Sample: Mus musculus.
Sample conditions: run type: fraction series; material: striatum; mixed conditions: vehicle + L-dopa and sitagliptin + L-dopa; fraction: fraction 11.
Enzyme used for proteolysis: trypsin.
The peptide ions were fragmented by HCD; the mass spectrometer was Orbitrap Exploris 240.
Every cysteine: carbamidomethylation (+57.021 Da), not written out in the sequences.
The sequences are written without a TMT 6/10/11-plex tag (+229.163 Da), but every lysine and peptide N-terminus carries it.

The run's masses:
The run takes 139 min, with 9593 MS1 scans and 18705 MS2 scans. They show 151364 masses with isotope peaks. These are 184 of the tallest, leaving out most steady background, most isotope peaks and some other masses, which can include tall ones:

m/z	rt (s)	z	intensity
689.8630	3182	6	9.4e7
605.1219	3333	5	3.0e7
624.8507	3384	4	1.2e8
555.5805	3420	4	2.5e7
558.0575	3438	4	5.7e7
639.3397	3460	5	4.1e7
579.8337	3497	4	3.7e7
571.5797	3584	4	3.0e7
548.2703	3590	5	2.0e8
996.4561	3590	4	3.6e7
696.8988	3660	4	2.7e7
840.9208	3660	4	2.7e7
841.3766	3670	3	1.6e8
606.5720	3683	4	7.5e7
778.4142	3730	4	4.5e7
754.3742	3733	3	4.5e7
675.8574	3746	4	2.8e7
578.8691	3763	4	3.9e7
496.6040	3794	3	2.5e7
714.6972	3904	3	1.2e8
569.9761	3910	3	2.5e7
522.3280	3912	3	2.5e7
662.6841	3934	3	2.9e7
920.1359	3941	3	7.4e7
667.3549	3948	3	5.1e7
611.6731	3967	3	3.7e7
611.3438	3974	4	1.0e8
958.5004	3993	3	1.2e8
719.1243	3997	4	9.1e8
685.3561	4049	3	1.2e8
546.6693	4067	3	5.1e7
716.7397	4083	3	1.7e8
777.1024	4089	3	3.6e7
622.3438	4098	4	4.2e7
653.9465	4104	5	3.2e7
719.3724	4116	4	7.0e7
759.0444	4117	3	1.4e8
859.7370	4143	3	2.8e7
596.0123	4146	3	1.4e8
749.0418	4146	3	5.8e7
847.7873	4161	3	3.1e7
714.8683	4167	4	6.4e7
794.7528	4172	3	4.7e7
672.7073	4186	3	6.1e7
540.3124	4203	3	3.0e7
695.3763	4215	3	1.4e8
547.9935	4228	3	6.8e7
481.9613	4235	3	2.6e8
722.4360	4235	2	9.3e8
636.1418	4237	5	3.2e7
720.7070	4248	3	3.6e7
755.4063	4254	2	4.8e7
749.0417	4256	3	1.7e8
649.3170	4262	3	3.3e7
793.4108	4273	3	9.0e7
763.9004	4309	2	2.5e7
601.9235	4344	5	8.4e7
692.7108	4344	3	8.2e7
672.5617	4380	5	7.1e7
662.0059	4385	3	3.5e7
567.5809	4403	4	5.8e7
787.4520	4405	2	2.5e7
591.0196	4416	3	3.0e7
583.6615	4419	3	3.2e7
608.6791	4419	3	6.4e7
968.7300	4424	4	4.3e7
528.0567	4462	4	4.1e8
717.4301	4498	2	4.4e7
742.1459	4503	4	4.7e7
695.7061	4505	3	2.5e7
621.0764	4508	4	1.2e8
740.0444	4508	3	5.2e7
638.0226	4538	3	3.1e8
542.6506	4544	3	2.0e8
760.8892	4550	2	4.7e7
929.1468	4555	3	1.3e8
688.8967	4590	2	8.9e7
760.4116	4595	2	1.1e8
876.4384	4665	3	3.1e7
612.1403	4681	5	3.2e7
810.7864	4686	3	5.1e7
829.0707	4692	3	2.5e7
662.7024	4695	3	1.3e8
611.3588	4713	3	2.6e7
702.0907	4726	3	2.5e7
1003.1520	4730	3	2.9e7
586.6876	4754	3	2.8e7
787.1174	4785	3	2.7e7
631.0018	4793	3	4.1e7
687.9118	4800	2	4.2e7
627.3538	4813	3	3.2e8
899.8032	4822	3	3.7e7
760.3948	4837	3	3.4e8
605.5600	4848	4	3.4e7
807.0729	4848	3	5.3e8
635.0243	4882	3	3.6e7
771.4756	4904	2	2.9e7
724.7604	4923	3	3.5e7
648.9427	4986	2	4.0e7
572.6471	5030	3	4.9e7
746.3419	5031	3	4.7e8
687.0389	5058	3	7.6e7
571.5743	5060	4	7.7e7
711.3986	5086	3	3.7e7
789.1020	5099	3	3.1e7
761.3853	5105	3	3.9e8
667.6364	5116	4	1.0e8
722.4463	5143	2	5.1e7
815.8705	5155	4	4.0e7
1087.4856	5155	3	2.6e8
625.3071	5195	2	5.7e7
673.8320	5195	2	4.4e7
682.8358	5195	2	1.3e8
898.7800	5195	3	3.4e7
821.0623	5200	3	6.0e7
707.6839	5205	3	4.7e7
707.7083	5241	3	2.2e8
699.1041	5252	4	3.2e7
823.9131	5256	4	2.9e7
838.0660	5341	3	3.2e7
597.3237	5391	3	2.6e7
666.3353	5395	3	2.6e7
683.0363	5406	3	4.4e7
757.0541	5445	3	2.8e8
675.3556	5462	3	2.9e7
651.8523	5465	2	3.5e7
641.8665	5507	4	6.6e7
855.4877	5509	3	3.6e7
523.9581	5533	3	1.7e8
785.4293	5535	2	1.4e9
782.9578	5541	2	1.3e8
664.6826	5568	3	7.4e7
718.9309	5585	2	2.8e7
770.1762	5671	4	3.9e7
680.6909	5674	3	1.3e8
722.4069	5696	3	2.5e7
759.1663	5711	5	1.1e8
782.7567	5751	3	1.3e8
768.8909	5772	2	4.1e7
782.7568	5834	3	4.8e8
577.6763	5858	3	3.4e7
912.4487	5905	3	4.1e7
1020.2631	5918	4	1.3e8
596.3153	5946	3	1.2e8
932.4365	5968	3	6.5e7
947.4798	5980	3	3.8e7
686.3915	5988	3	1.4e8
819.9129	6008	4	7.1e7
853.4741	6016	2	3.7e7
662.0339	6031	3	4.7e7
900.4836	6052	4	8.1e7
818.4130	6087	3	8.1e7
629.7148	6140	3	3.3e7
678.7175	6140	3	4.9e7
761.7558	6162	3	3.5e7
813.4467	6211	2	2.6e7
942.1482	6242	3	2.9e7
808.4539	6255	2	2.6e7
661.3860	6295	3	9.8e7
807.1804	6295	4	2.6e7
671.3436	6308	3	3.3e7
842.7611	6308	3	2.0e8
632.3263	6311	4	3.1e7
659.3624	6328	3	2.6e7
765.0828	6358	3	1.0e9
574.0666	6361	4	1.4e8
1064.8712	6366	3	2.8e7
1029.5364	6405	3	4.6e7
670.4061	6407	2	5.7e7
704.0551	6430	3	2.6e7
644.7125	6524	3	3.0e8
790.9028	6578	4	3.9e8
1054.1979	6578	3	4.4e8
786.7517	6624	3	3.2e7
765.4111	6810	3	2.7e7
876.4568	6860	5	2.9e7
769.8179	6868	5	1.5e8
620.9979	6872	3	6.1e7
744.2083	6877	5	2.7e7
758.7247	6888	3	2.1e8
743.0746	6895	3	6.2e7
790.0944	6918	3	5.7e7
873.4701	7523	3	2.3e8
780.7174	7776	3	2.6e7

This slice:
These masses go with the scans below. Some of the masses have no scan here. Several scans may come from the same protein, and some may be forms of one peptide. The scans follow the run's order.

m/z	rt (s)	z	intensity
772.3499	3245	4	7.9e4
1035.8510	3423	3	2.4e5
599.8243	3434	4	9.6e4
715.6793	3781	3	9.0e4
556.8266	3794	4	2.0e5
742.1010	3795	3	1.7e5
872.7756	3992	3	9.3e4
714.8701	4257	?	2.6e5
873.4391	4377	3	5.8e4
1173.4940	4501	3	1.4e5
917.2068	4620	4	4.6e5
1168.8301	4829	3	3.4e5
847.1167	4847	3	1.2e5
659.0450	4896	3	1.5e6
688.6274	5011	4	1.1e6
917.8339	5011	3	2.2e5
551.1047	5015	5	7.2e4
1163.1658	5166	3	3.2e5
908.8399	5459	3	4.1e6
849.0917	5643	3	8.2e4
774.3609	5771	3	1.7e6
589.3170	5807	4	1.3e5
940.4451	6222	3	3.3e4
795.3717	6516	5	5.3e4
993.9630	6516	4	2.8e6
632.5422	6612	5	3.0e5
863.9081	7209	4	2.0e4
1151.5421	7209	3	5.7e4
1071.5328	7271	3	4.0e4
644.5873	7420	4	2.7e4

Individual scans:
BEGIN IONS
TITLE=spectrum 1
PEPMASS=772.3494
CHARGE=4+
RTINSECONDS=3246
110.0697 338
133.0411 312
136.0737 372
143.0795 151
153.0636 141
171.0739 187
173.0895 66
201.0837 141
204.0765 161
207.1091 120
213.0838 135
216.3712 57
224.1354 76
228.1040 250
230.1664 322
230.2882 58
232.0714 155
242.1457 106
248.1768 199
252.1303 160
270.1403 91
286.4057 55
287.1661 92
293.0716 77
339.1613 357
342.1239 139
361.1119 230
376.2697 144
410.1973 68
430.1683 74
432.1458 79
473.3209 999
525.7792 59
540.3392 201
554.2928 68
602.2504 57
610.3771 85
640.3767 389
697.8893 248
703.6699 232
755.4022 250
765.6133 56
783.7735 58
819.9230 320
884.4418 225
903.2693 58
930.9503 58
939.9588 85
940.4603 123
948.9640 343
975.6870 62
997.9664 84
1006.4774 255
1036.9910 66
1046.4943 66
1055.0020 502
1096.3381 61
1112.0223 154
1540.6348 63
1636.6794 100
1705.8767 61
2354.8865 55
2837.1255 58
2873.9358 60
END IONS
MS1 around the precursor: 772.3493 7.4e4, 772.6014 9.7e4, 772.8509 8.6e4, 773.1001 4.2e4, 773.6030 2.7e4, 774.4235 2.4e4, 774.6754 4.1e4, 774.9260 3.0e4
Assigned peaks: nothing assigned
Rank 1: no confident match

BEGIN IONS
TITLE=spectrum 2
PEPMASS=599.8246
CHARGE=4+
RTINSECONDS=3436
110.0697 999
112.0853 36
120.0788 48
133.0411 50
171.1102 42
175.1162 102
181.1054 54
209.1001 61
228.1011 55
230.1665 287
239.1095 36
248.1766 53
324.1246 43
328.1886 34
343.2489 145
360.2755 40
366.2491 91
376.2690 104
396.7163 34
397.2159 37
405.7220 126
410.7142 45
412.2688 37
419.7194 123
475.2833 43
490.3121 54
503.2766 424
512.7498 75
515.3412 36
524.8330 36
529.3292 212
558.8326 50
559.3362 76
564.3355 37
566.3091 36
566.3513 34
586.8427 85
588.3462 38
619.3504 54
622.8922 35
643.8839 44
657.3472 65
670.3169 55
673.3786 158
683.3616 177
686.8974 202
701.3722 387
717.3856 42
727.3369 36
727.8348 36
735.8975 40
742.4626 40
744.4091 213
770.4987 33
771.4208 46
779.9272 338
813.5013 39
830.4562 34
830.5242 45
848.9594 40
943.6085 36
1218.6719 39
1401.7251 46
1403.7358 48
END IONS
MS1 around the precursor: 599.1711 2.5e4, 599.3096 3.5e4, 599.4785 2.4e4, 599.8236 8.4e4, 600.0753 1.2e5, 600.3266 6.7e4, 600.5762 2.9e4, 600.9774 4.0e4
Assigned peaks: {"y1": 175.1162, "y5": 830.5242, "y6": 943.6085, "y7++": 529.3292, "y8++": 586.8427, "y10++": 686.8974, "y11++": 744.4091, "y12++": 779.9272, "b1": 343.2489, "b2": 503.2766, "b4": 701.3722, "b5++": 419.7194, "b7++": 512.7498, "b10++": 670.3169, "b11++": 727.3369, "y2-NH3": 515.3412, "y4-NH3": 742.4626, "y5-NH3": 813.5013, "y11-NH3++": 735.8975, "y12-NH3++": 771.4208, "b4-H2O": 683.3616, "b5-H2O++": 410.7142, "a2": 475.2833, "a4": 673.3786, "internal HA-CO": 181.1054, "internal HA": 209.1001, "internal TH": 239.1095, "internal HAD": 324.1246, "imm H": 110.0697, "imm R-NH3": 112.0853, "imm C(cam)": 133.0411, "whole tag": 230.1665, "b11++ 13C": 727.8348}
Rank 1: LCPTHADSLN[Deamidated]NLANIKR, probability 0.98

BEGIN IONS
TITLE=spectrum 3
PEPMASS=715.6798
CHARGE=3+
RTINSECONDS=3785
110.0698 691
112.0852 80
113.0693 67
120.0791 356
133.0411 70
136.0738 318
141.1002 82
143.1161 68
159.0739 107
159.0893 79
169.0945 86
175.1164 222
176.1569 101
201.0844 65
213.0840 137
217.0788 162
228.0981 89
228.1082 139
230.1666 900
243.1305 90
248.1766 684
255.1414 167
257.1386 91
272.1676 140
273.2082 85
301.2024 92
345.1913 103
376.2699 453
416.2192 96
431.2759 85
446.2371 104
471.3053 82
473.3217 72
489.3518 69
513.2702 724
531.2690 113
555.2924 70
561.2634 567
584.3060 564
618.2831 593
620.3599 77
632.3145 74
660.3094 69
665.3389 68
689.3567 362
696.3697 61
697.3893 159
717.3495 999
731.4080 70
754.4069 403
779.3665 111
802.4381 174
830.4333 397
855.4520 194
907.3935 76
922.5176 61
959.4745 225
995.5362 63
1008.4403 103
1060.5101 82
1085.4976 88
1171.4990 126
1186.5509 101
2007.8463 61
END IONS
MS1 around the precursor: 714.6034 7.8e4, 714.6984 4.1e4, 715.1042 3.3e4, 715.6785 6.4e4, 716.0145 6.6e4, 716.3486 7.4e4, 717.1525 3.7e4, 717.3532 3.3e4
Assigned peaks: {"y1": 175.1164, "y2": 272.1676, "y4": 416.2192, "y5": 513.2702, "y5++": 257.1386, "y6": 584.3060, "y7": 697.3893, "y8": 754.4069, "y9": 855.4520, "y11": 1085.4976, "y12": 1186.5509, "b1": 345.1913, "b2": 446.2371, "b3": 561.2634, "b4": 618.2831, "b5": 717.3495, "b6": 830.4333, "b7": 959.4745, "b8": 1060.5101, "y2-NH3": 255.1414, "a5": 689.3567, "a6": 802.4381, "internal AP-CO": 141.1002, "internal TG": 159.0739, "internal AP": 169.0945, "internal TD": 217.0788, "internal LE": 243.1305, "imm R-NH3": 112.0852, "whole tag": 230.1666}
Rank 1: DTDGVLETDDTGIAPGSPR, probability 0.99

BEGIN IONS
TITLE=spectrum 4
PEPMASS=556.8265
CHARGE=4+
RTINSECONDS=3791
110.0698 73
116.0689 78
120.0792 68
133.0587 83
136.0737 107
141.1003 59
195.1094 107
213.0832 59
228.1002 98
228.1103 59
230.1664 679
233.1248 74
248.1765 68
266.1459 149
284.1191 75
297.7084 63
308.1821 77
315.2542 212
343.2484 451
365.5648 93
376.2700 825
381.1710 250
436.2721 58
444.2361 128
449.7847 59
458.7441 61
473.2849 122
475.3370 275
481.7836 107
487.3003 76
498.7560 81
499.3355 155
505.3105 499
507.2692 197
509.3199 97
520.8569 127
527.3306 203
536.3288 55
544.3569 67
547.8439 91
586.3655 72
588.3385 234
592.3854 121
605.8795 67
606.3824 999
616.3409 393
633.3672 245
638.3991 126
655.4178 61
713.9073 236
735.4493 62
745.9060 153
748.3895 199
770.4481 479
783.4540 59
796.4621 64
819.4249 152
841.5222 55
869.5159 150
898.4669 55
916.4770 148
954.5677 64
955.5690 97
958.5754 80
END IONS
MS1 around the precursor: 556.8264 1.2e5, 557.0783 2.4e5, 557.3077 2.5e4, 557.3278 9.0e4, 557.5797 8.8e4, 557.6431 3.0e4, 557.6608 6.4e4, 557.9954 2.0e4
Assigned peaks: {"y1": 376.2700, "y2": 505.3105, "y3": 633.3672, "y4": 748.3895, "y5": 819.4249, "y6": 916.4770, "y6++": 458.7441, "y7++": 507.2692, "b1": 343.2484, "b3": 527.3306, "b5++": 499.3355, "b7++": 606.3824, "b11++": 796.4621, "y2-H2O": 487.3003, "y3-NH3": 616.3409, "y3-H2O++": 308.1821, "y6-H2O": 898.4669, "y7-NH3++": 498.7560, "b3-H2O": 509.3199, "b6-H2O++": 547.8439, "a1": 315.2542, "internal PP": 195.1094, "internal PPA": 266.1459, "internal PAD": 284.1191, "internal PPAD": 381.1710, "internal KD": 473.2849, "internal LKD": 586.3655, "internal PSLKD": 770.4481, "internal PSLKDV": 869.5159, "whole tag": 230.1664}
Rank 1: LPSLKDVPPADQEK, probability 0.99

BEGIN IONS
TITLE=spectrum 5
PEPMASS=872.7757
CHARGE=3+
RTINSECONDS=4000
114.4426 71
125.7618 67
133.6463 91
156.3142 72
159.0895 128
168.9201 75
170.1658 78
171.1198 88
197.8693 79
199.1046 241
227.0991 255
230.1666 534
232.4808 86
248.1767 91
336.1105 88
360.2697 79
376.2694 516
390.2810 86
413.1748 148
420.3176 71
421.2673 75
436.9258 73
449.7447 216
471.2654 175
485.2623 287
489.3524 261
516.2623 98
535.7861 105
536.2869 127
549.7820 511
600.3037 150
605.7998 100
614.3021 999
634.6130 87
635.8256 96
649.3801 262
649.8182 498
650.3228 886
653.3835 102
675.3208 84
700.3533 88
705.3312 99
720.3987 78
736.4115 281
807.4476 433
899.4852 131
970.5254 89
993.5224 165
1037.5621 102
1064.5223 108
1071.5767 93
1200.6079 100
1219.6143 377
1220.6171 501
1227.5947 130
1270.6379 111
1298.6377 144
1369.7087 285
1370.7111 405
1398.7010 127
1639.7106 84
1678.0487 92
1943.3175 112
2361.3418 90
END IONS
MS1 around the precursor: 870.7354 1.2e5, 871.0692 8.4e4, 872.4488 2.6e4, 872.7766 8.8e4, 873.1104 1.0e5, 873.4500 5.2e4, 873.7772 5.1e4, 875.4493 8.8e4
Assigned peaks: {"y1": 376.2694, "y2": 489.3524, "y3": 649.3801, "y4": 736.4115, "y5": 807.4476, "y6": 993.5224, "y8": 1219.6143, "b7++": 449.7447, "b8++": 485.2623, "b9++": 549.7820, "b10": 1227.5947, "b10++": 614.3021, "b11": 1298.6377, "b11++": 649.8182, "a11": 1270.6379, "internal PE-CO": 199.1046, "internal PE": 227.0991, "internal PEW": 413.1748, "imm W": 159.0895, "whole tag": 230.1666, "y8 13C": 1220.6171}
Rank 1: DRASPAAAEEAVPEWASCLK, probability 0.99

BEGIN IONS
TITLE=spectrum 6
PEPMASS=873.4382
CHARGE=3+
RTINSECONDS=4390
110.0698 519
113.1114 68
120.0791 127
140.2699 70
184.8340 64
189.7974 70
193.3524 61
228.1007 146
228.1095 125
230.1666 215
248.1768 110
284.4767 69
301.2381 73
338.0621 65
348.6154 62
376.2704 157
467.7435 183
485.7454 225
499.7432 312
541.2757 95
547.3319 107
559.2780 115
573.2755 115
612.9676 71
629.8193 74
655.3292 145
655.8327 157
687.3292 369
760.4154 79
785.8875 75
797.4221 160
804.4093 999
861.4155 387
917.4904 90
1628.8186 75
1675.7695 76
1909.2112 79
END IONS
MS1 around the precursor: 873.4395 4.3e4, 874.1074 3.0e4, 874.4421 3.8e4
Assigned peaks: {"y1": 376.2704, "y3": 547.3319, "y5": 804.4093, "y6": 917.4904, "b6": 861.4155, "b7++": 499.7432, "b8++": 573.2755, "b9++": 629.8193, "b10++": 687.3292, "b6-CH4SO": 797.4221, "a1": 301.2381, "imm H": 110.0698, "imm F": 120.0791, "whole tag": 230.1666}
Rank 1: VM[Oxidation]AEANHFIDLSQIPCNGK, probability 0.90

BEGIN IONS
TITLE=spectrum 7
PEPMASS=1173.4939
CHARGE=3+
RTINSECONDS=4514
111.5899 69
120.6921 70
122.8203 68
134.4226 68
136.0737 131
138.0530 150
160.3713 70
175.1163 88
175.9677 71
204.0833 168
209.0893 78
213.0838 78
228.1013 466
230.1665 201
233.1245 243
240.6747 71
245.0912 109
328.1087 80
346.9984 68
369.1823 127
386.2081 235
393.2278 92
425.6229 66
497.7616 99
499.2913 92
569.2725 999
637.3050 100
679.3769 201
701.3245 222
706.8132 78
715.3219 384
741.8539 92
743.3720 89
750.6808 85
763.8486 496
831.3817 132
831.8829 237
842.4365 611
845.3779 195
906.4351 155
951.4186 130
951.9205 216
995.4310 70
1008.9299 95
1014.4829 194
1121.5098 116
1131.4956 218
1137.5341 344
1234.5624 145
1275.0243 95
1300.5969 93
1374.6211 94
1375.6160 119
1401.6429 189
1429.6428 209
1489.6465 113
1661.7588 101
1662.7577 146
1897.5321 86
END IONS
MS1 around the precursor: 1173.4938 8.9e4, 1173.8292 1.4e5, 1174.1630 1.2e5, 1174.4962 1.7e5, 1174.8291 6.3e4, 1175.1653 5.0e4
Assigned peaks: {"y1": 175.1163, "y3": 386.2081, "y4": 499.2913, "y6": 743.3720, "y7": 906.4351, "b1": 393.2278, "b7": 1137.5341, "b7++": 569.2725, "b8": 1300.5969, "b9": 1429.6428, "b9++": 715.3219, "b10++": 763.8486, "b11++": 845.3779, "b13++": 951.4186, "b14++": 1008.9299, "y3-NH3": 369.1823, "y6-CH4SO": 679.3769, "y7-CH4SO": 842.4365, "y9-CH4SO": 1014.4829, "y11-CH4SO": 1234.5624, "b9-NH3++": 706.8132, "a9": 1401.6429, "internal PD": 213.0838, "internal PM[Oxidation]": 245.0912, "internal PDD": 328.1087, "imm Y": 136.0737, "whole tag": 230.1665, "b13++ 13C": 951.9205}
Rank 1: YNMRVEDYEPYPDDGM[Oxidation]GYGDYPM[Oxidation]LPNR, probability 0.99

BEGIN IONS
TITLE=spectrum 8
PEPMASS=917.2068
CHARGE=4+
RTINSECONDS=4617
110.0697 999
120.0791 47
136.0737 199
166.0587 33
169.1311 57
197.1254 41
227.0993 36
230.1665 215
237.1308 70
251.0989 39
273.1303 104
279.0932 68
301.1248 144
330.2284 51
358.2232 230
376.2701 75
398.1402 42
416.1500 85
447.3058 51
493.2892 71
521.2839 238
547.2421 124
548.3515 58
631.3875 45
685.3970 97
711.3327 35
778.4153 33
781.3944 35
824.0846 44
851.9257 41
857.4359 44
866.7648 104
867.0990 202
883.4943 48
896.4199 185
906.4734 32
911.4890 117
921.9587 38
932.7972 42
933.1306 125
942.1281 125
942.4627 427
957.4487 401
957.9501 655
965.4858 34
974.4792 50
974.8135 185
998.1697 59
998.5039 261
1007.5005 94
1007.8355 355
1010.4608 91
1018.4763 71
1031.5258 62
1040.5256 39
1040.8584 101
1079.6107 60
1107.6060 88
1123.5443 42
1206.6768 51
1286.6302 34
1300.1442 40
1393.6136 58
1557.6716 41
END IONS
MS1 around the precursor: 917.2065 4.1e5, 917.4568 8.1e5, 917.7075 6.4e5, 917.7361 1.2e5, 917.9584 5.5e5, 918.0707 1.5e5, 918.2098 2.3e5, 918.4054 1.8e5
Assigned peaks: {"y4": 547.2421, "b1": 358.2232, "b2": 521.2839, "b4": 781.3944, "b5": 896.4199, "b6": 1010.4608, "b7": 1123.5443, "b14++": 957.4487, "b18+++": 866.7648, "b20+++": 942.1281, "b21+++": 974.4792, "b22+++": 1007.5005, "b23+++": 1040.5256, "a1": 330.2284, "a2": 493.2892, "internal PV-CO": 169.1311, "internal PV": 197.1254, "internal EP": 227.0993, "internal VH": 237.1308, "internal YN[Deamidated]-CO": 251.0989, "internal HY-CO": 273.1303, "internal YN[Deamidated]": 279.0932, "internal HY": 301.1248, "internal HYD": 416.1500, "internal PTKE": 685.3970, "internal PVVHYD": 711.3327, "internal PTKEPE": 911.4890, "imm H": 110.0697, "imm Y": 136.0737, "whole tag": 230.1665, "b18+++ 13C": 867.0990, "b14++ 13C": 957.9501, "b23+++ 13C": 1040.8584}
Rank 1: QYPYN[Deamidated]NLYLERGGDPTKEPEPVVHYDI, probability 0.95

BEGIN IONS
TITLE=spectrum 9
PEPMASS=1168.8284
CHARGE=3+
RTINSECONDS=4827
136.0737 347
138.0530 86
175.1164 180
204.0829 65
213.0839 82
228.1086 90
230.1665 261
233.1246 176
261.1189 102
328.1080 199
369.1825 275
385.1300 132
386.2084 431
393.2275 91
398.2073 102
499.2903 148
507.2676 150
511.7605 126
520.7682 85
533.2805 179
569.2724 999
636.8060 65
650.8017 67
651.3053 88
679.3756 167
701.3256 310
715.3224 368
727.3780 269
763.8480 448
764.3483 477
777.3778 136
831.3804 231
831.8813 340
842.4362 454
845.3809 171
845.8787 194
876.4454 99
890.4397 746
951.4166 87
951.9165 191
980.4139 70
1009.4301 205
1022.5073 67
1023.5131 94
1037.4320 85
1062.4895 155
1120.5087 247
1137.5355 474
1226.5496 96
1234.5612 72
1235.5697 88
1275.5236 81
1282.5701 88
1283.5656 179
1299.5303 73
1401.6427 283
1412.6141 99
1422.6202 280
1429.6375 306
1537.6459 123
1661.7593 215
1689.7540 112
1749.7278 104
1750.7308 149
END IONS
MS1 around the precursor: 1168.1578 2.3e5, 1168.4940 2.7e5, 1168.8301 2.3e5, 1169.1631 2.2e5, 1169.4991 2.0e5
Assigned peaks: {"y1": 175.1164, "y3": 386.2084, "y4": 499.2903, "y6": 727.3780, "y7": 890.4397, "y9": 1062.4895, "y11": 1282.5701, "b1": 393.2275, "b2": 507.2676, "b6": 1022.5073, "b6++": 511.7605, "b7": 1137.5355, "b7++": 569.2724, "b8++": 650.8017, "b9": 1429.6375, "b9++": 715.3224, "b10++": 763.8480, "b11": 1689.7540, "b11++": 845.3809, "b13++": 951.4166, "b15++": 1037.4320, "y3-NH3": 369.1825, "y13-CH4SO": 1422.6202, "y14-CH4SO": 1537.6459, "y16-CH4SO": 1749.7278, "b4-NH3": 777.3778, "b5-NH3": 876.4454, "b7-NH3": 1120.5087, "b8-NH3": 1283.5656, "b9-NH3": 1412.6141, "a9": 1401.6427, "a11": 1661.7593, "internal PD": 213.0839, "internal PY-CO": 233.1246, "internal PY": 261.1189, "internal PDD": 328.1080, "internal PDDG": 385.1300, "imm Y": 136.0737, "whole tag": 230.1665, "b8++ 13C": 651.3053, "b10++ 13C": 764.3483, "b11++ 13C": 845.8787, "b13++ 13C": 951.9165, "b6 13C": 1023.5131, "y16-CH4SO 13C": 1750.7308}
Rank 1: YNMRVEDYEPYPDDGM[Oxidation]GYGDYPMLPNR picked at isotope +2, probability 0.99

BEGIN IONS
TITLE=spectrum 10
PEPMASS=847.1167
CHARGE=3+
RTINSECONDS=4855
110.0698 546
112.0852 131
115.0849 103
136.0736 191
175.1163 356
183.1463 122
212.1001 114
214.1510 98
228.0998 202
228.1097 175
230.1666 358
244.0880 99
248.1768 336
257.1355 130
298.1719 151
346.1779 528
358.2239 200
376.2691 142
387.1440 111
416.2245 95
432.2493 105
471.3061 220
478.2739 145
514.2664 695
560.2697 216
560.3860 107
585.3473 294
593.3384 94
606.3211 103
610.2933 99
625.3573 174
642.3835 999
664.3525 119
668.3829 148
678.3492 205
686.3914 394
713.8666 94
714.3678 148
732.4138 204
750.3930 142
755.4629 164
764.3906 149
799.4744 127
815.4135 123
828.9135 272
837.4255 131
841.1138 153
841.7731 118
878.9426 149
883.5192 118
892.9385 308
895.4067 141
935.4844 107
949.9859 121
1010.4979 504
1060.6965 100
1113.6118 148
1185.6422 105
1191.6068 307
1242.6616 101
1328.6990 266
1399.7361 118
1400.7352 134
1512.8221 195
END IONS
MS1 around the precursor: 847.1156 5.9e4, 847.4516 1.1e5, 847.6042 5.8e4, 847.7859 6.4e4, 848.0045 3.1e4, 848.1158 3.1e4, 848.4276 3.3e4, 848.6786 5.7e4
Assigned peaks: {"y1": 175.1163, "y4": 432.2493, "y6": 642.3835, "y7": 755.4629, "y8": 883.5192, "y10": 1113.6118, "y13": 1328.6990, "y14": 1399.7361, "y15": 1512.8221, "b3": 593.3384, "b6++": 514.2664, "b8++": 606.3211, "b10++": 678.3492, "b11++": 713.8666, "b12++": 764.3906, "b13++": 828.9135, "b14++": 892.9385, "y6-NH3": 625.3573, "b4-NH3": 732.4138, "b6-NH3": 1010.4979, "precursor-H2O+++": 841.1138, "internal PLS": 298.1719, "imm R-NH3": 112.0852, "imm Y": 136.0736, "whole tag": 230.1666, "b11++ 13C": 714.3678, "y14 13C": 1400.7352}
Rank 1: SIYRYDLASGATEQLPLSGLR, probability 0.99

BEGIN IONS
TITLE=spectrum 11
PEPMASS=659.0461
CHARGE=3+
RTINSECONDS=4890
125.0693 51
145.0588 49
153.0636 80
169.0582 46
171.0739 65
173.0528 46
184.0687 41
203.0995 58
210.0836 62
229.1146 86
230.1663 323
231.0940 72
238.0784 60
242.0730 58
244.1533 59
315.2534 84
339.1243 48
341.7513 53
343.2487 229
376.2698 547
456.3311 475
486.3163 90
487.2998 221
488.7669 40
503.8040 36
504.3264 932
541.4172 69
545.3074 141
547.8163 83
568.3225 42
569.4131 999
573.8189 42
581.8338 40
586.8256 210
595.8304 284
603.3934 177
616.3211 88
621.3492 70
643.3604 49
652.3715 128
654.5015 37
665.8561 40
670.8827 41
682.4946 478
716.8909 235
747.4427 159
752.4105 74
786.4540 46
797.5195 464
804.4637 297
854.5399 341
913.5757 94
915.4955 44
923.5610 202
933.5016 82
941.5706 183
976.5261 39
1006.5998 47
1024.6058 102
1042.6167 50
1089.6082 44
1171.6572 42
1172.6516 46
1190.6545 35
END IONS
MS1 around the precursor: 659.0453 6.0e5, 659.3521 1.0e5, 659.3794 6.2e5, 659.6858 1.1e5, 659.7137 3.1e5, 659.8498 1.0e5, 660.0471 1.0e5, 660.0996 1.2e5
Assigned peaks: {"y1": 376.2698, "y2": 504.3264, "y3": 603.3934, "y5": 747.4427, "y6": 804.4637, "y7": 933.5016, "b1": 343.2487, "b2": 456.3311, "b3": 569.4131, "b4": 682.4946, "b5": 797.5195, "b6": 854.5399, "b7": 941.5706, "b8": 1042.6167, "b9": 1171.6572, "y2-H2O": 486.3163, "y2-NH3": 487.2998, "y2-NH3++": 244.1533, "y6-H2O": 786.4540, "y7-H2O": 915.4955, "b7-H2O": 923.5610, "b8-H2O": 1024.6058, "a1": 315.2534, "a3": 541.4172, "a4": 654.5015, "a7": 913.5757, "internal GS": 145.0588, "internal DG": 173.0528, "internal TE-CO": 203.0995, "internal LD": 229.1146, "internal TE": 231.0940, "whole tag": 230.1663, "b9 13C": 1172.6516}
Rank 1: ILLLDGSTEGSGVQK, probability 0.99

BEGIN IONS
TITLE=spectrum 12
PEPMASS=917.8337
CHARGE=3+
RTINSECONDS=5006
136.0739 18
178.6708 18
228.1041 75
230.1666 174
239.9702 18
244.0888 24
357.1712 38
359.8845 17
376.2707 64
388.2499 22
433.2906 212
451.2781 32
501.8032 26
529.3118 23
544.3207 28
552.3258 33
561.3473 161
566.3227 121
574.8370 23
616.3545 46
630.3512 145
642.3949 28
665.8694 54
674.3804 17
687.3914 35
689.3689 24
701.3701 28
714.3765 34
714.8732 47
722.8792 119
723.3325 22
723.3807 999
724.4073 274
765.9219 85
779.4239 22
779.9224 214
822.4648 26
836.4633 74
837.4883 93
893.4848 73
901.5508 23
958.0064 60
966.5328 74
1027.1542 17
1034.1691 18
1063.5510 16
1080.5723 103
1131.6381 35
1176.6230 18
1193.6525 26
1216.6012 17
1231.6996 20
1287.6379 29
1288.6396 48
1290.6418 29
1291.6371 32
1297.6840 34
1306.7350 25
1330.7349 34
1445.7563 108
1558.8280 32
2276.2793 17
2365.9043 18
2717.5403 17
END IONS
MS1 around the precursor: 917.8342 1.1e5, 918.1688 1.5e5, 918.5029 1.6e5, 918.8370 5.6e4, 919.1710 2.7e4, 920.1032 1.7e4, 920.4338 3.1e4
Assigned peaks: {"y1": 376.2707, "y2": 433.2906, "y3": 561.3473, "y4": 724.4073, "y5": 837.4883, "y6": 966.5328, "y7": 1080.5723, "y8": 1193.6525, "y9": 1306.7350, "y16+++": 779.4239, "b3": 901.5508, "b3++": 451.2781, "b4++": 501.8032, "b5": 1131.6381, "b5++": 566.3227, "b6++": 630.3512, "b7": 1330.7349, "b7++": 665.8694, "b8": 1445.7563, "b8++": 723.3807, "b9": 1558.8280, "b9++": 779.9224, "b10++": 836.4633, "b11++": 893.4848, "b12++": 958.0064, "y3-NH3": 544.3207, "y7-NH3": 1063.5510, "y8-NH3": 1176.6230, "b8-H2O++": 714.3765, "b8-NH3++": 714.8732, "a1": 388.2499, "internal NE": 244.0888, "internal INE": 357.1712, "imm Y": 136.0739, "whole tag": 230.1666}
Rank 1: WKQTEQADLINELYQGK, probability 0.98

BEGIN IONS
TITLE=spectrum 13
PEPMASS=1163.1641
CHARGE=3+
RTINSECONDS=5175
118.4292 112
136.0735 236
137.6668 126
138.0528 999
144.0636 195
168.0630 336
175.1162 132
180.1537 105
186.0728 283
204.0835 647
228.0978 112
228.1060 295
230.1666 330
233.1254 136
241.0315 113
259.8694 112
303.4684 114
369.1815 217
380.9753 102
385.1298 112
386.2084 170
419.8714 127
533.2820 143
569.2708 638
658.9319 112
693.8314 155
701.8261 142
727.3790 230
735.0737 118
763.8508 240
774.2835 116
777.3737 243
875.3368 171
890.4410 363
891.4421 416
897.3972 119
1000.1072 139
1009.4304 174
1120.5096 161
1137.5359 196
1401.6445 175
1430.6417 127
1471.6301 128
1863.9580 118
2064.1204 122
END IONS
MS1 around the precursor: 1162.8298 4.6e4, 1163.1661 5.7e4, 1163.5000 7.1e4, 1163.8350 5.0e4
Assigned peaks: {"y1": 175.1162, "y3": 386.2084, "y6": 727.3790, "y7": 890.4410, "b7": 1137.5359, "b7++": 569.2708, "b10++": 763.8508, "y3-NH3": 369.1815, "b4-NH3": 777.3737, "b7-NH3": 1120.5096, "internal PDDG": 385.1298, "imm Y": 136.0735, "whole tag": 230.1666, "y7 13C": 891.4421}
Rank 1: YNMRVEDYEPYPDDGMGYGDYPMLPNR picked at isotope +1, probability 0.60; alternatively other, probability 0.40

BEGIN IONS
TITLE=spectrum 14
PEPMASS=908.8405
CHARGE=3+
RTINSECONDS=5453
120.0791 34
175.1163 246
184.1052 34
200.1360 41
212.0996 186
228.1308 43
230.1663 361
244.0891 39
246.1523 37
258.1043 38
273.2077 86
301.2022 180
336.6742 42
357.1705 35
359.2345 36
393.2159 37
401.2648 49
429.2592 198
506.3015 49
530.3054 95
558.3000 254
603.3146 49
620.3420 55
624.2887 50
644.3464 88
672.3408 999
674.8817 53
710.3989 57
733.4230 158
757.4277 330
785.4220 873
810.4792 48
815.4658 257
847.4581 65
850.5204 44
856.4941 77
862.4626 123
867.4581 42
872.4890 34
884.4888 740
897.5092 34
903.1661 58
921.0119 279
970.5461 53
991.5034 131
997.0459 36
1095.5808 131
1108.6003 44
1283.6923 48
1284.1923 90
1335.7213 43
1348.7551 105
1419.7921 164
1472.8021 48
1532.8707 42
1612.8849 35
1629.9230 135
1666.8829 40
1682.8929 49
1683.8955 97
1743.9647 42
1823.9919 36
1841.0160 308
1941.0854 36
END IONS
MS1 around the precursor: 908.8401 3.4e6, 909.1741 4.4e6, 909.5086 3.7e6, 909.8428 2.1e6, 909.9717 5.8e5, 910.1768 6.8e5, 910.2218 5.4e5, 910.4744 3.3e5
Assigned peaks: {"y1": 175.1163, "y2": 246.1523, "y3": 359.2345, "y4": 506.3015, "y5": 620.3420, "y6": 733.4230, "y7": 862.4626, "y8": 991.5034, "y9": 1348.7551, "y9++": 674.8817, "y10": 1419.7921, "y10++": 710.3989, "y11": 1532.8707, "y12": 1629.9230, "y12++": 815.4658, "y13": 1743.9647, "y13++": 872.4890, "y14": 1841.0160, "y14++": 921.0119, "y15++": 970.5461, "b1": 301.2022, "b2": 429.2592, "b3": 558.3000, "b4": 672.3408, "b5": 785.4220, "b6": 884.4888, "b8": 1095.5808, "y5-NH3": 603.3146, "y12-NH3": 1612.8849, "y14-NH3": 1823.9919, "b6-NH3": 867.4581, "a1": 273.2077, "a2": 401.2648, "a3": 530.3054, "a4": 644.3464, "a5": 757.4277, "a6": 856.4941, "precursor-NH3+++": 903.1661, "internal PN-CO": 184.1052, "internal NI-CO": 200.1360, "internal PN": 212.0996, "internal NI": 228.1308, "internal EN": 244.0891, "internal QE": 258.1043, "internal ENI": 357.1705, "internal PNPLAK": 850.5204, "internal PLAKEE": 897.5092, "imm F": 120.0791, "whole tag": 230.1663}
Rank 1: AQENIVPNPLAKEELNFLAR, probability 0.99

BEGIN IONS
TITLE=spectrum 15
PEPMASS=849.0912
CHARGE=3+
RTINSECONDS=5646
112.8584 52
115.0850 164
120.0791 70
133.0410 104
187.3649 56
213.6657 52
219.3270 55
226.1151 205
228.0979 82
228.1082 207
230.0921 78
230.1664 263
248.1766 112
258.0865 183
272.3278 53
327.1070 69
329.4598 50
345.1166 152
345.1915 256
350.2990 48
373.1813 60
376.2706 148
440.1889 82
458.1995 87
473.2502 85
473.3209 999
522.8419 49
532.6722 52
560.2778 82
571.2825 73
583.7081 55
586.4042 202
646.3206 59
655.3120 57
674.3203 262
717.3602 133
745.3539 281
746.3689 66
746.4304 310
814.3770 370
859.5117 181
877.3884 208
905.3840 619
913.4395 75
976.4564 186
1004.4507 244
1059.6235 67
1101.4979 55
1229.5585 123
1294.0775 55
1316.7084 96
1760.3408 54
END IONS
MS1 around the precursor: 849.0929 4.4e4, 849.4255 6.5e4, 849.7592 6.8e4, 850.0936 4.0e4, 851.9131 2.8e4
Assigned peaks: {"y1": 376.2706, "y2": 473.3209, "y3": 586.4042, "y4": 746.4304, "y5": 859.5117, "y7": 1059.6235, "y9": 1316.7084, "b1": 345.1915, "b3": 473.2502, "b4": 560.2778, "b5": 674.3203, "b6": 745.3539, "b7": 905.3840, "b8": 1004.4507, "b9": 1101.4979, "b10": 1229.5585, "a5": 646.3206, "a6": 717.3602, "a7": 877.3884, "a8": 976.4564, "internal PQ": 226.1151, "internal PC-CO": 230.0921, "internal PC": 258.0865, "internal PCS-H2O": 327.1070, "internal PCS": 345.1166, "internal PCSL": 458.1995, "internal PCSLL": 571.2825, "imm C(cam)": 133.0410, "whole tag": 230.1664}
Rank 1: N[Deamidated]AGSNACVPQPCSLLCLPK, probability 0.99

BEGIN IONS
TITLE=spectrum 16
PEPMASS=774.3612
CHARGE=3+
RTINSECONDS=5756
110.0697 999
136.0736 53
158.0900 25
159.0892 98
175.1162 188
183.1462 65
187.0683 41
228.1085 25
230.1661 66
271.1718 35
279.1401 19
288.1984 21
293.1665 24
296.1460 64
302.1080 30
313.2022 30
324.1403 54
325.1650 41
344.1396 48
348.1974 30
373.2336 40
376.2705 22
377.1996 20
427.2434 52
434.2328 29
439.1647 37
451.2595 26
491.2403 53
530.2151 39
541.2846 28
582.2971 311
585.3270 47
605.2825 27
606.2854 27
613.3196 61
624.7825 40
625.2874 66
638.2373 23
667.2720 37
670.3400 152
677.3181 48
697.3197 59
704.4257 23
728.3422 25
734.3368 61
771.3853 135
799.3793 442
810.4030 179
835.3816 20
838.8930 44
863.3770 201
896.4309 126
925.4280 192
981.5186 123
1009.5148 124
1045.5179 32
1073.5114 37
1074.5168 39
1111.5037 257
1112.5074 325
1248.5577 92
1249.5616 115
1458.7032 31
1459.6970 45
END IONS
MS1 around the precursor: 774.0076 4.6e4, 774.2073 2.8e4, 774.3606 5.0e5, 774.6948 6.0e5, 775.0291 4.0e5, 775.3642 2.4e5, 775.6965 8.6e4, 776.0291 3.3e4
Assigned peaks: {"y1": 175.1162, "y2": 288.1984, "y3": 451.2595, "y4": 582.2971, "y5": 697.3197, "y6": 810.4030, "y7": 925.4280, "y8": 1111.5037, "y9": 1248.5577, "y9++": 624.7825, "y11": 1458.7032, "b1": 377.1996, "b2": 491.2403, "b3": 677.3181, "b4": 734.3368, "b5": 863.3770, "b7": 1073.5114, "y1-NH3": 158.0900, "y2-NH3": 271.1718, "y3-NH3": 434.2328, "b2-CH4SO": 427.2434, "b3-CH4SO": 613.3196, "b4-CH4SO": 670.3400, "b5-CH4SO": 799.3793, "b6-CH4SO": 896.4309, "b7-CH4SO": 1009.5148, "a5": 835.3816, "a7": 1045.5179, "internal GE": 187.0683, "internal HW-CO": 296.1460, "internal WD": 302.1080, "internal HW": 324.1403, "internal DLD": 344.1396, "internal PIH": 348.1974, "internal HWD": 439.1647, "internal WDLD": 530.2151, "imm H": 110.0697, "imm Y": 136.0736, "imm W": 159.0892, "whole tag": 230.1661, "b7 13C": 1074.5168, "y8 13C": 1112.5074, "y9 13C": 1249.5616, "y11 13C": 1459.6970}
Rank 1: M[Oxidation]NWGEPIHWDLDMYIR, probability 0.99

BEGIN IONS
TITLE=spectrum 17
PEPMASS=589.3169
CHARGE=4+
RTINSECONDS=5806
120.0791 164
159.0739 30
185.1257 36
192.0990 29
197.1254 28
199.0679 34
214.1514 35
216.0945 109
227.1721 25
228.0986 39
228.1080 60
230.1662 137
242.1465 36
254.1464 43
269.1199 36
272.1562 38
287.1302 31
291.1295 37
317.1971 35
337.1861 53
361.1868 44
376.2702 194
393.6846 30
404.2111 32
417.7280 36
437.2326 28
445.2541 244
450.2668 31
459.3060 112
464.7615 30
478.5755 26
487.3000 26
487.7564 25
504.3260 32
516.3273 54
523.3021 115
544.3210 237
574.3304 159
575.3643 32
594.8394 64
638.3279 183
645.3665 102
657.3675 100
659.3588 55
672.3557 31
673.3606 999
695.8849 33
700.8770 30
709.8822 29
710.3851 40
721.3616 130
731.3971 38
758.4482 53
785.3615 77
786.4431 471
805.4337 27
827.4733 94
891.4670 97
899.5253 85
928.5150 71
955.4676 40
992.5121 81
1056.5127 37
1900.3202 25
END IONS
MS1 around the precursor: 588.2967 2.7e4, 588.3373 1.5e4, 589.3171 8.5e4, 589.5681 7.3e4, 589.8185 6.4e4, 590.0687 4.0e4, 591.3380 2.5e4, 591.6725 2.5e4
Assigned peaks: {"y1": 376.2702, "y2": 523.3021, "y3": 638.3279, "y4": 785.3615, "y6": 955.4676, "y7": 1056.5127, "b1": 317.1971, "b2": 445.2541, "b3": 544.3210, "b4": 673.3606, "b5": 786.4431, "b6": 899.5253, "y2-CH4SO": 459.3060, "y3-CH4SO": 574.3304, "y4-CH4SO": 721.3616, "y6-CH4SO": 891.4670, "y7-CH4SO": 992.5121, "a3": 516.3273, "a4": 645.3665, "a5": 758.4482, "internal AS": 159.0739, "internal LA": 185.1257, "internal QL-CO": 214.1514, "internal SQ": 216.0945, "internal IL": 227.1721, "internal QL": 242.1465, "internal LAS-H2O": 254.1464, "internal ASQ-H2O": 269.1199, "internal LAS": 272.1562, "internal ASQ": 287.1302, "whole tag": 230.1662}
Rank 1: SQVEILASQLTGLM[Oxidation]DM[Oxidation]K, probability 0.99

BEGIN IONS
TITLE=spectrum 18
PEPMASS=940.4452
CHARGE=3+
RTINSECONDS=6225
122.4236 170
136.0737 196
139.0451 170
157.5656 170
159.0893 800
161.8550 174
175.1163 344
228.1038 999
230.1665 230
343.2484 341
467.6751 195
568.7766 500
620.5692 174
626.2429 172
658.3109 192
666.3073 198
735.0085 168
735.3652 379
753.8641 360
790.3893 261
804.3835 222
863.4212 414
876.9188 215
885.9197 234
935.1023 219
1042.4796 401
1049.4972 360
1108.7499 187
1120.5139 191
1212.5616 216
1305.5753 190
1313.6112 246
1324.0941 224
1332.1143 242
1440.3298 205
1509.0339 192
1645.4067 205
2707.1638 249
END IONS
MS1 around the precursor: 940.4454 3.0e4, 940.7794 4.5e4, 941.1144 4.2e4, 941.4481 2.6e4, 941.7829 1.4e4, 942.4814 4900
Assigned peaks: {"y1": 175.1163, "y6": 735.3652, "y7": 863.4212, "y8": 1049.4972, "y9": 1212.5616, "y10": 1313.6112, "y17++": 1042.4796, "b1": 343.2484, "b7++": 568.7766, "b11++": 753.8641, "b12++": 804.3835, "b13++": 885.9197, "b9-NH3": 1305.5753, "b13-H2O++": 876.9188, "imm Y": 136.0737, "imm W": 159.0893, "whole tag": 230.1665}
Rank 1: LMFDREDEGLATYWQSVTWSR, probability 0.90

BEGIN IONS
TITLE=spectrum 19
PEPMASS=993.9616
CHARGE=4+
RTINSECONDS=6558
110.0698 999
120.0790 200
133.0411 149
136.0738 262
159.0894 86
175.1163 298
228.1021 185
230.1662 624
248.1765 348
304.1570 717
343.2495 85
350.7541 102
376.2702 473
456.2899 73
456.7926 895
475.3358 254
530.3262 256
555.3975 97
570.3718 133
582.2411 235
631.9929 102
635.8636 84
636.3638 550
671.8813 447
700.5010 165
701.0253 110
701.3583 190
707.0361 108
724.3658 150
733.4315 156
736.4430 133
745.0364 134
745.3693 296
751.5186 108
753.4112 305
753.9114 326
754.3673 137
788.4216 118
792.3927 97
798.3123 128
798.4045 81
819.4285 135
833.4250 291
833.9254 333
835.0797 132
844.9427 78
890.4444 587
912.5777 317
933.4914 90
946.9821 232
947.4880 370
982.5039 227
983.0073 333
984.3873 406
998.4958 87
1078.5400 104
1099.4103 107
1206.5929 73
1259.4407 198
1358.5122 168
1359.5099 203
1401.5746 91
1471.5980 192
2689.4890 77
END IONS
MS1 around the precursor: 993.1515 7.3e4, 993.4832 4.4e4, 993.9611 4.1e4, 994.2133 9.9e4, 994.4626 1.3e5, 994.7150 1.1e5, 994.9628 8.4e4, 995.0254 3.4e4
Assigned peaks: {"y1": 175.1163, "y2": 304.1570, "y4": 582.2411, "y6": 798.3123, "y7": 984.3873, "y8": 1099.4103, "y9": 1259.4407, "y10": 1358.5122, "y11": 1471.5980, "b1": 343.2495, "b2": 700.5010, "b2++": 350.7541, "b4": 912.5777, "b4++": 456.7926, "b5++": 530.3262, "b7++": 636.3638, "b8++": 671.8813, "b9++": 753.4112, "b10++": 833.4250, "b11++": 890.4444, "b12++": 946.9821, "b13++": 982.5039, "b14+++": 701.0253, "b15+++": 754.3673, "imm H": 110.0698, "imm F": 120.0790, "imm C(cam)": 133.0411, "imm Y": 136.0738, "imm W": 159.0894, "whole tag": 230.1662, "b14+++ 13C": 701.3583, "b9++ 13C": 753.9114, "b10++ 13C": 833.9254, "b12++ 13C": 947.4880, "b13++ 13C": 983.0073, "y10 13C": 1359.5099}
Rank 1: LKPDFPDAYCNLAHCLQIVCDWTDYDER, probability 0.99

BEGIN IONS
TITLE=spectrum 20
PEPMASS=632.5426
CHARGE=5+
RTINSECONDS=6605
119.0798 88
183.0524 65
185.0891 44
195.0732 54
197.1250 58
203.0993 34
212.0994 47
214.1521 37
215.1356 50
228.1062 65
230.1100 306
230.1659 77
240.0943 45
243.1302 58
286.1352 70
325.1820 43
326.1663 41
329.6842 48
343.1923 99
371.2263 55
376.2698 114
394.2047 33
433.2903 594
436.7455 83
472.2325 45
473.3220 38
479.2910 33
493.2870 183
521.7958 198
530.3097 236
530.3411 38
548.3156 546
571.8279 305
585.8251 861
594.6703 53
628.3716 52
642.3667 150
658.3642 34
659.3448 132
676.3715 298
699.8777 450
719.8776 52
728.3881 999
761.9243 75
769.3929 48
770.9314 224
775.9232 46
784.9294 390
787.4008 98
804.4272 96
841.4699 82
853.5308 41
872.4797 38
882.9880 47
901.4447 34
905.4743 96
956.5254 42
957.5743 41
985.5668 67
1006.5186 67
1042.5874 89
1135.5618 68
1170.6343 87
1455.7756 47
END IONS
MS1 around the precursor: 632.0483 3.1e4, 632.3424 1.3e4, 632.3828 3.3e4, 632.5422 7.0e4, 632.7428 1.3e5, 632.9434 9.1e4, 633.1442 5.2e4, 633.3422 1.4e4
Assigned peaks: {"y1": 376.2698, "y2": 433.2903, "y3": 548.3156, "y4": 676.3715, "y5": 804.4272, "y6": 905.4743, "y7": 1006.5186, "y8": 1135.5618, "b4++": 371.2263, "b5": 872.4797, "b5++": 436.7455, "b6": 985.5668, "b6++": 493.2870, "b7": 1042.5874, "b7++": 521.7958, "b8": 1170.6343, "b8++": 585.8251, "b9++": 642.3667, "b10++": 699.8777, "b11": 1455.7756, "b11++": 728.3881, "b12++": 784.9294, "b13++": 841.4699, "y3-H2O": 530.3097, "y4-H2O": 658.3642, "y4-NH3": 659.3448, "y4-H2O++": 329.6842, "y5-NH3": 787.4008, "y5-NH3++": 394.2047, "b11-NH3++": 719.8776, "b12-H2O++": 775.9232, "b14-H2O++": 882.9880, "a6": 957.5743, "internal TT-H2O": 185.0891, "internal IT-H2O": 197.1250, "internal TT": 203.0993, "internal TQ-H2O": 212.0994, "internal IT": 215.1356, "internal TQ": 230.1100, "internal LE": 243.1302, "internal IDG": 286.1352, "internal ITQ-H2O": 325.1820, "internal ITQ": 343.1923, "internal TQLE": 472.2325, "whole tag": 230.1659}
Rank 1: RVQQMIGQIDGLITQLETTQQDGK, probability 0.99

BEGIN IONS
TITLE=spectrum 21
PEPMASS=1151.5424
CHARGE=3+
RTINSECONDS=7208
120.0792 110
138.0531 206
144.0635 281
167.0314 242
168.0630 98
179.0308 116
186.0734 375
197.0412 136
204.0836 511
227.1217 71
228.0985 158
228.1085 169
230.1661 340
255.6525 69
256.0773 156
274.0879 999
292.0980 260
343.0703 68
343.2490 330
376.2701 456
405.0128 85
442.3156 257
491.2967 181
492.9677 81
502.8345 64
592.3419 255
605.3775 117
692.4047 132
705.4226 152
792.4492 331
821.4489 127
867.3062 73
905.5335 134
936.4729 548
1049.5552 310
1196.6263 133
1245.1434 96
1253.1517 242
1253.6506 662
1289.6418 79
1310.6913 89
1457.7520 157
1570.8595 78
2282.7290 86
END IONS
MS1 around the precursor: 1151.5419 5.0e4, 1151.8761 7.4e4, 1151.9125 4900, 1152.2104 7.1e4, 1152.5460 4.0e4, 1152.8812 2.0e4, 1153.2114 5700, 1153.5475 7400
Assigned peaks: {"y1": 376.2701, "y2": 491.2967, "y3": 592.3419, "y4": 705.4226, "y6": 905.5335, "b1": 343.2490, "b2": 442.3156, "b3": 605.3775, "b4": 692.4047, "b5": 821.4489, "b6": 936.4729, "b7": 1049.5552, "b8": 1196.6263, "oxonium HexNAc fragment": 138.0531, "oxonium HexNAc fragment": 144.0635, "oxonium HexNAc-2H2O": 168.0630, "oxonium HexNAc-H2O": 186.0734, "oxonium HexNAc": 204.0836, "oxonium NeuAc-H2O": 274.0879, "oxonium NeuAc": 292.0980, "Y0++": 1253.1517, "imm F": 120.0792, "whole tag": 230.1661, "Y0++ 13C": 1253.6506}
Rank 1: LVYSEDIFSSTEISITDK + O-linked sugar of composition HexNAc1Hex1NeuAc2 (+947.323 Da) (site open), probability 0.90

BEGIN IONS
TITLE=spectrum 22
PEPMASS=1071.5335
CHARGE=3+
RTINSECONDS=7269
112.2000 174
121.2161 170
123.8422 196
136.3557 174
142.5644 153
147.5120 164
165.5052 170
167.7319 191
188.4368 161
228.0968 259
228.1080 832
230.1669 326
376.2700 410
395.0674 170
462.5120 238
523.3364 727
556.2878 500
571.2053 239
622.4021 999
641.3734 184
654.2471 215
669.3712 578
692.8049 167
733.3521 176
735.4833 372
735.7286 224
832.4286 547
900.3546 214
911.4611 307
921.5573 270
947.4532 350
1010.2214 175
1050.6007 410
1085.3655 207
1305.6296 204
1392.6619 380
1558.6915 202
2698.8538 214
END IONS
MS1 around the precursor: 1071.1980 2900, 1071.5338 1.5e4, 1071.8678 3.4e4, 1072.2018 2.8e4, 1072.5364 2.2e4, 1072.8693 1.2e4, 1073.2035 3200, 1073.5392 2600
Assigned peaks: {"y1": 376.2700, "y2": 523.3364, "y3": 622.4021, "y4": 735.4833, "y5": 921.5573, "y6": 1050.6007, "b2": 556.2878, "b3": 669.3712, "b4": 832.4286, "b5": 947.4532, "b9": 1305.6296, "b10": 1392.6619, "a3": 641.3734, "internal PPCTD": 571.2053, "whole tag": 230.1669}
Rank 1: YYIYN[Deamidated]GSLTSPPCTDTVEWIVFK, probability 0.90

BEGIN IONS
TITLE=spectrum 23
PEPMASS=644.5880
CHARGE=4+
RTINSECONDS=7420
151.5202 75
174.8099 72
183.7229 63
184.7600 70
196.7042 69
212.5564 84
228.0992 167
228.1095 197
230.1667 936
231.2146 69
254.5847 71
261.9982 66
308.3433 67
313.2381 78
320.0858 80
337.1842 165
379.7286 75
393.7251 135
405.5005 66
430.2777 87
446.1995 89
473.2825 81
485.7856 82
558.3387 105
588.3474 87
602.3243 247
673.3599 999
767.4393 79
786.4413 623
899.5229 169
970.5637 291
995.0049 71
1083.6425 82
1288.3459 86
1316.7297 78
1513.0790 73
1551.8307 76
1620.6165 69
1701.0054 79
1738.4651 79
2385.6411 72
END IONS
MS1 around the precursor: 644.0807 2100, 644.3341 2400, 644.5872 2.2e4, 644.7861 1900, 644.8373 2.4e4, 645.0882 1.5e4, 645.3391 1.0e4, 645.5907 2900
Assigned peaks: nothing assigned
Rank 1: no peptide assigned

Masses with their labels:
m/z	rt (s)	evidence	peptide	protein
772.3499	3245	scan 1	unlabelled	-
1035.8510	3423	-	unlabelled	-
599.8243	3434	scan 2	LCPTHADSLN[Deamidated]NLANIKR	Ogt
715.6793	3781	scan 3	DTDGVLETDDTGIAPGSPR	Ptprz1
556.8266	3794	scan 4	LPSLKDVPPADQEK	Ppp2r5c
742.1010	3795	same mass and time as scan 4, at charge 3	LPSLKDVPPADQEK	Ppp2r5c
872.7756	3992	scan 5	DRASPAAAEEAVPEWASCLK	Synpo
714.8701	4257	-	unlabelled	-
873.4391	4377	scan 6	VM[Oxidation]AEANHFIDLSQIPCNGK	Ogt
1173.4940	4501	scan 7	YNMRVEDYEPYPDDGM[Oxidation]GYGDYPM[Oxidation]LPNR	Ndufb8
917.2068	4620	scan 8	QYPYN[Deamidated]NLYLERGGDPTKEPEPVVHYDI	Ndufb8
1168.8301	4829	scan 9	YNMRVEDYEPYPDDGM[Oxidation]GYGDYPMLPNR picked at isotope +2	Ndufb8
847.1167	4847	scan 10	SIYRYDLASGATEQLPLSGLR	Sorl1
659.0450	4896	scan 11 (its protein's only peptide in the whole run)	ILLLDGSTEGSGVQK	Tyw3 (rests on one peptide)
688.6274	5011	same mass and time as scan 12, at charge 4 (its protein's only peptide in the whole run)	WKQTEQADLINELYQGK	Usp47 (rests on one peptide)
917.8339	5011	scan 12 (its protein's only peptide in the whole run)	WKQTEQADLINELYQGK	Usp47 (rests on one peptide)
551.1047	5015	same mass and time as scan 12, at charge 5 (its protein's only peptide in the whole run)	WKQTEQADLINELYQGK	Usp47 (rests on one peptide)
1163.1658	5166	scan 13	YNMRVEDYEPYPDDGMGYGDYPMLPNR picked at isotope +1 (uncertain)	Ndufb8, if the peptide is right
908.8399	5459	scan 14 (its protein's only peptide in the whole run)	AQENIVPNPLAKEELNFLAR	Oscp1 (rests on one peptide)
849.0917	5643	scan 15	N[Deamidated]AGSNACVPQPCSLLCLPK	Sorl1
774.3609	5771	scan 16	M[Oxidation]NWGEPIHWDLDMYIR	Ndufb8
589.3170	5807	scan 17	SQVEILASQLTGLM[Oxidation]DM[Oxidation]K	Sorl1
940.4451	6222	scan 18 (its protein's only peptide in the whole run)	LMFDREDEGLATYWQSVTWSR	Ntng2 (rests on one peptide)
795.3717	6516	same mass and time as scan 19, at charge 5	LKPDFPDAYCNLAHCLQIVCDWTDYDER	Ogt
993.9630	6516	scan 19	LKPDFPDAYCNLAHCLQIVCDWTDYDER	Ogt
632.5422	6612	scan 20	RVQQMIGQIDGLITQLETTQQDGK	Letm1
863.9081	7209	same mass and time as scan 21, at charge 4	LVYSEDIFSSTEISITDK with O-linked sugar of composition HexNAc1Hex1NeuAc2 (+947.323 Da); the site is not settled	Ptprz1
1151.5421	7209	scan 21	LVYSEDIFSSTEISITDK, carrying O-linked sugar of composition HexNAc1Hex1NeuAc2 (+947.323 Da) at an undetermined site	Ptprz1
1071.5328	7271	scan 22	YYIYN[Deamidated]GSLTSPPCTDTVEWIVFK	Ptprz1
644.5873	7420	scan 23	unlabelled	-

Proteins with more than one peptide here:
- Scans 2, 6 and 19: 3 peptides of UDP-N-acetylglucosamine--peptide N-acetylglucosaminyltransferase 110 kDa subunit (Ogt, Q8CGY8). These scans cover residues 322-338, 458-485 and 605-623 of its 1046 residues.
- Scans 3, 21 and 22: 3 peptides of Receptor-type tyrosine-protein phosphatase zeta (Ptprz1, B9EKR1). These scans cover residues 228-250, 1338-1355 and 1574-1592 of its 2312 residues.
- Scans 7, 8, 9 and 16: 3 peptides of NADH dehydrogenase [ubiquinone] 1 beta subcomplex subunit 8, mitochondrial (Ndufb8, Q9D6J5). These scans cover residues 55-81, 99-114 and 160-186 of its 186 residues. Scan 13 may belong here too.
- Scans 10, 15 and 17: 3 peptides of Sortilin-related receptor (Sorl1, O88307). These scans cover residues 768-788, 992-1008 and 1015-1033 of its 2215 residues.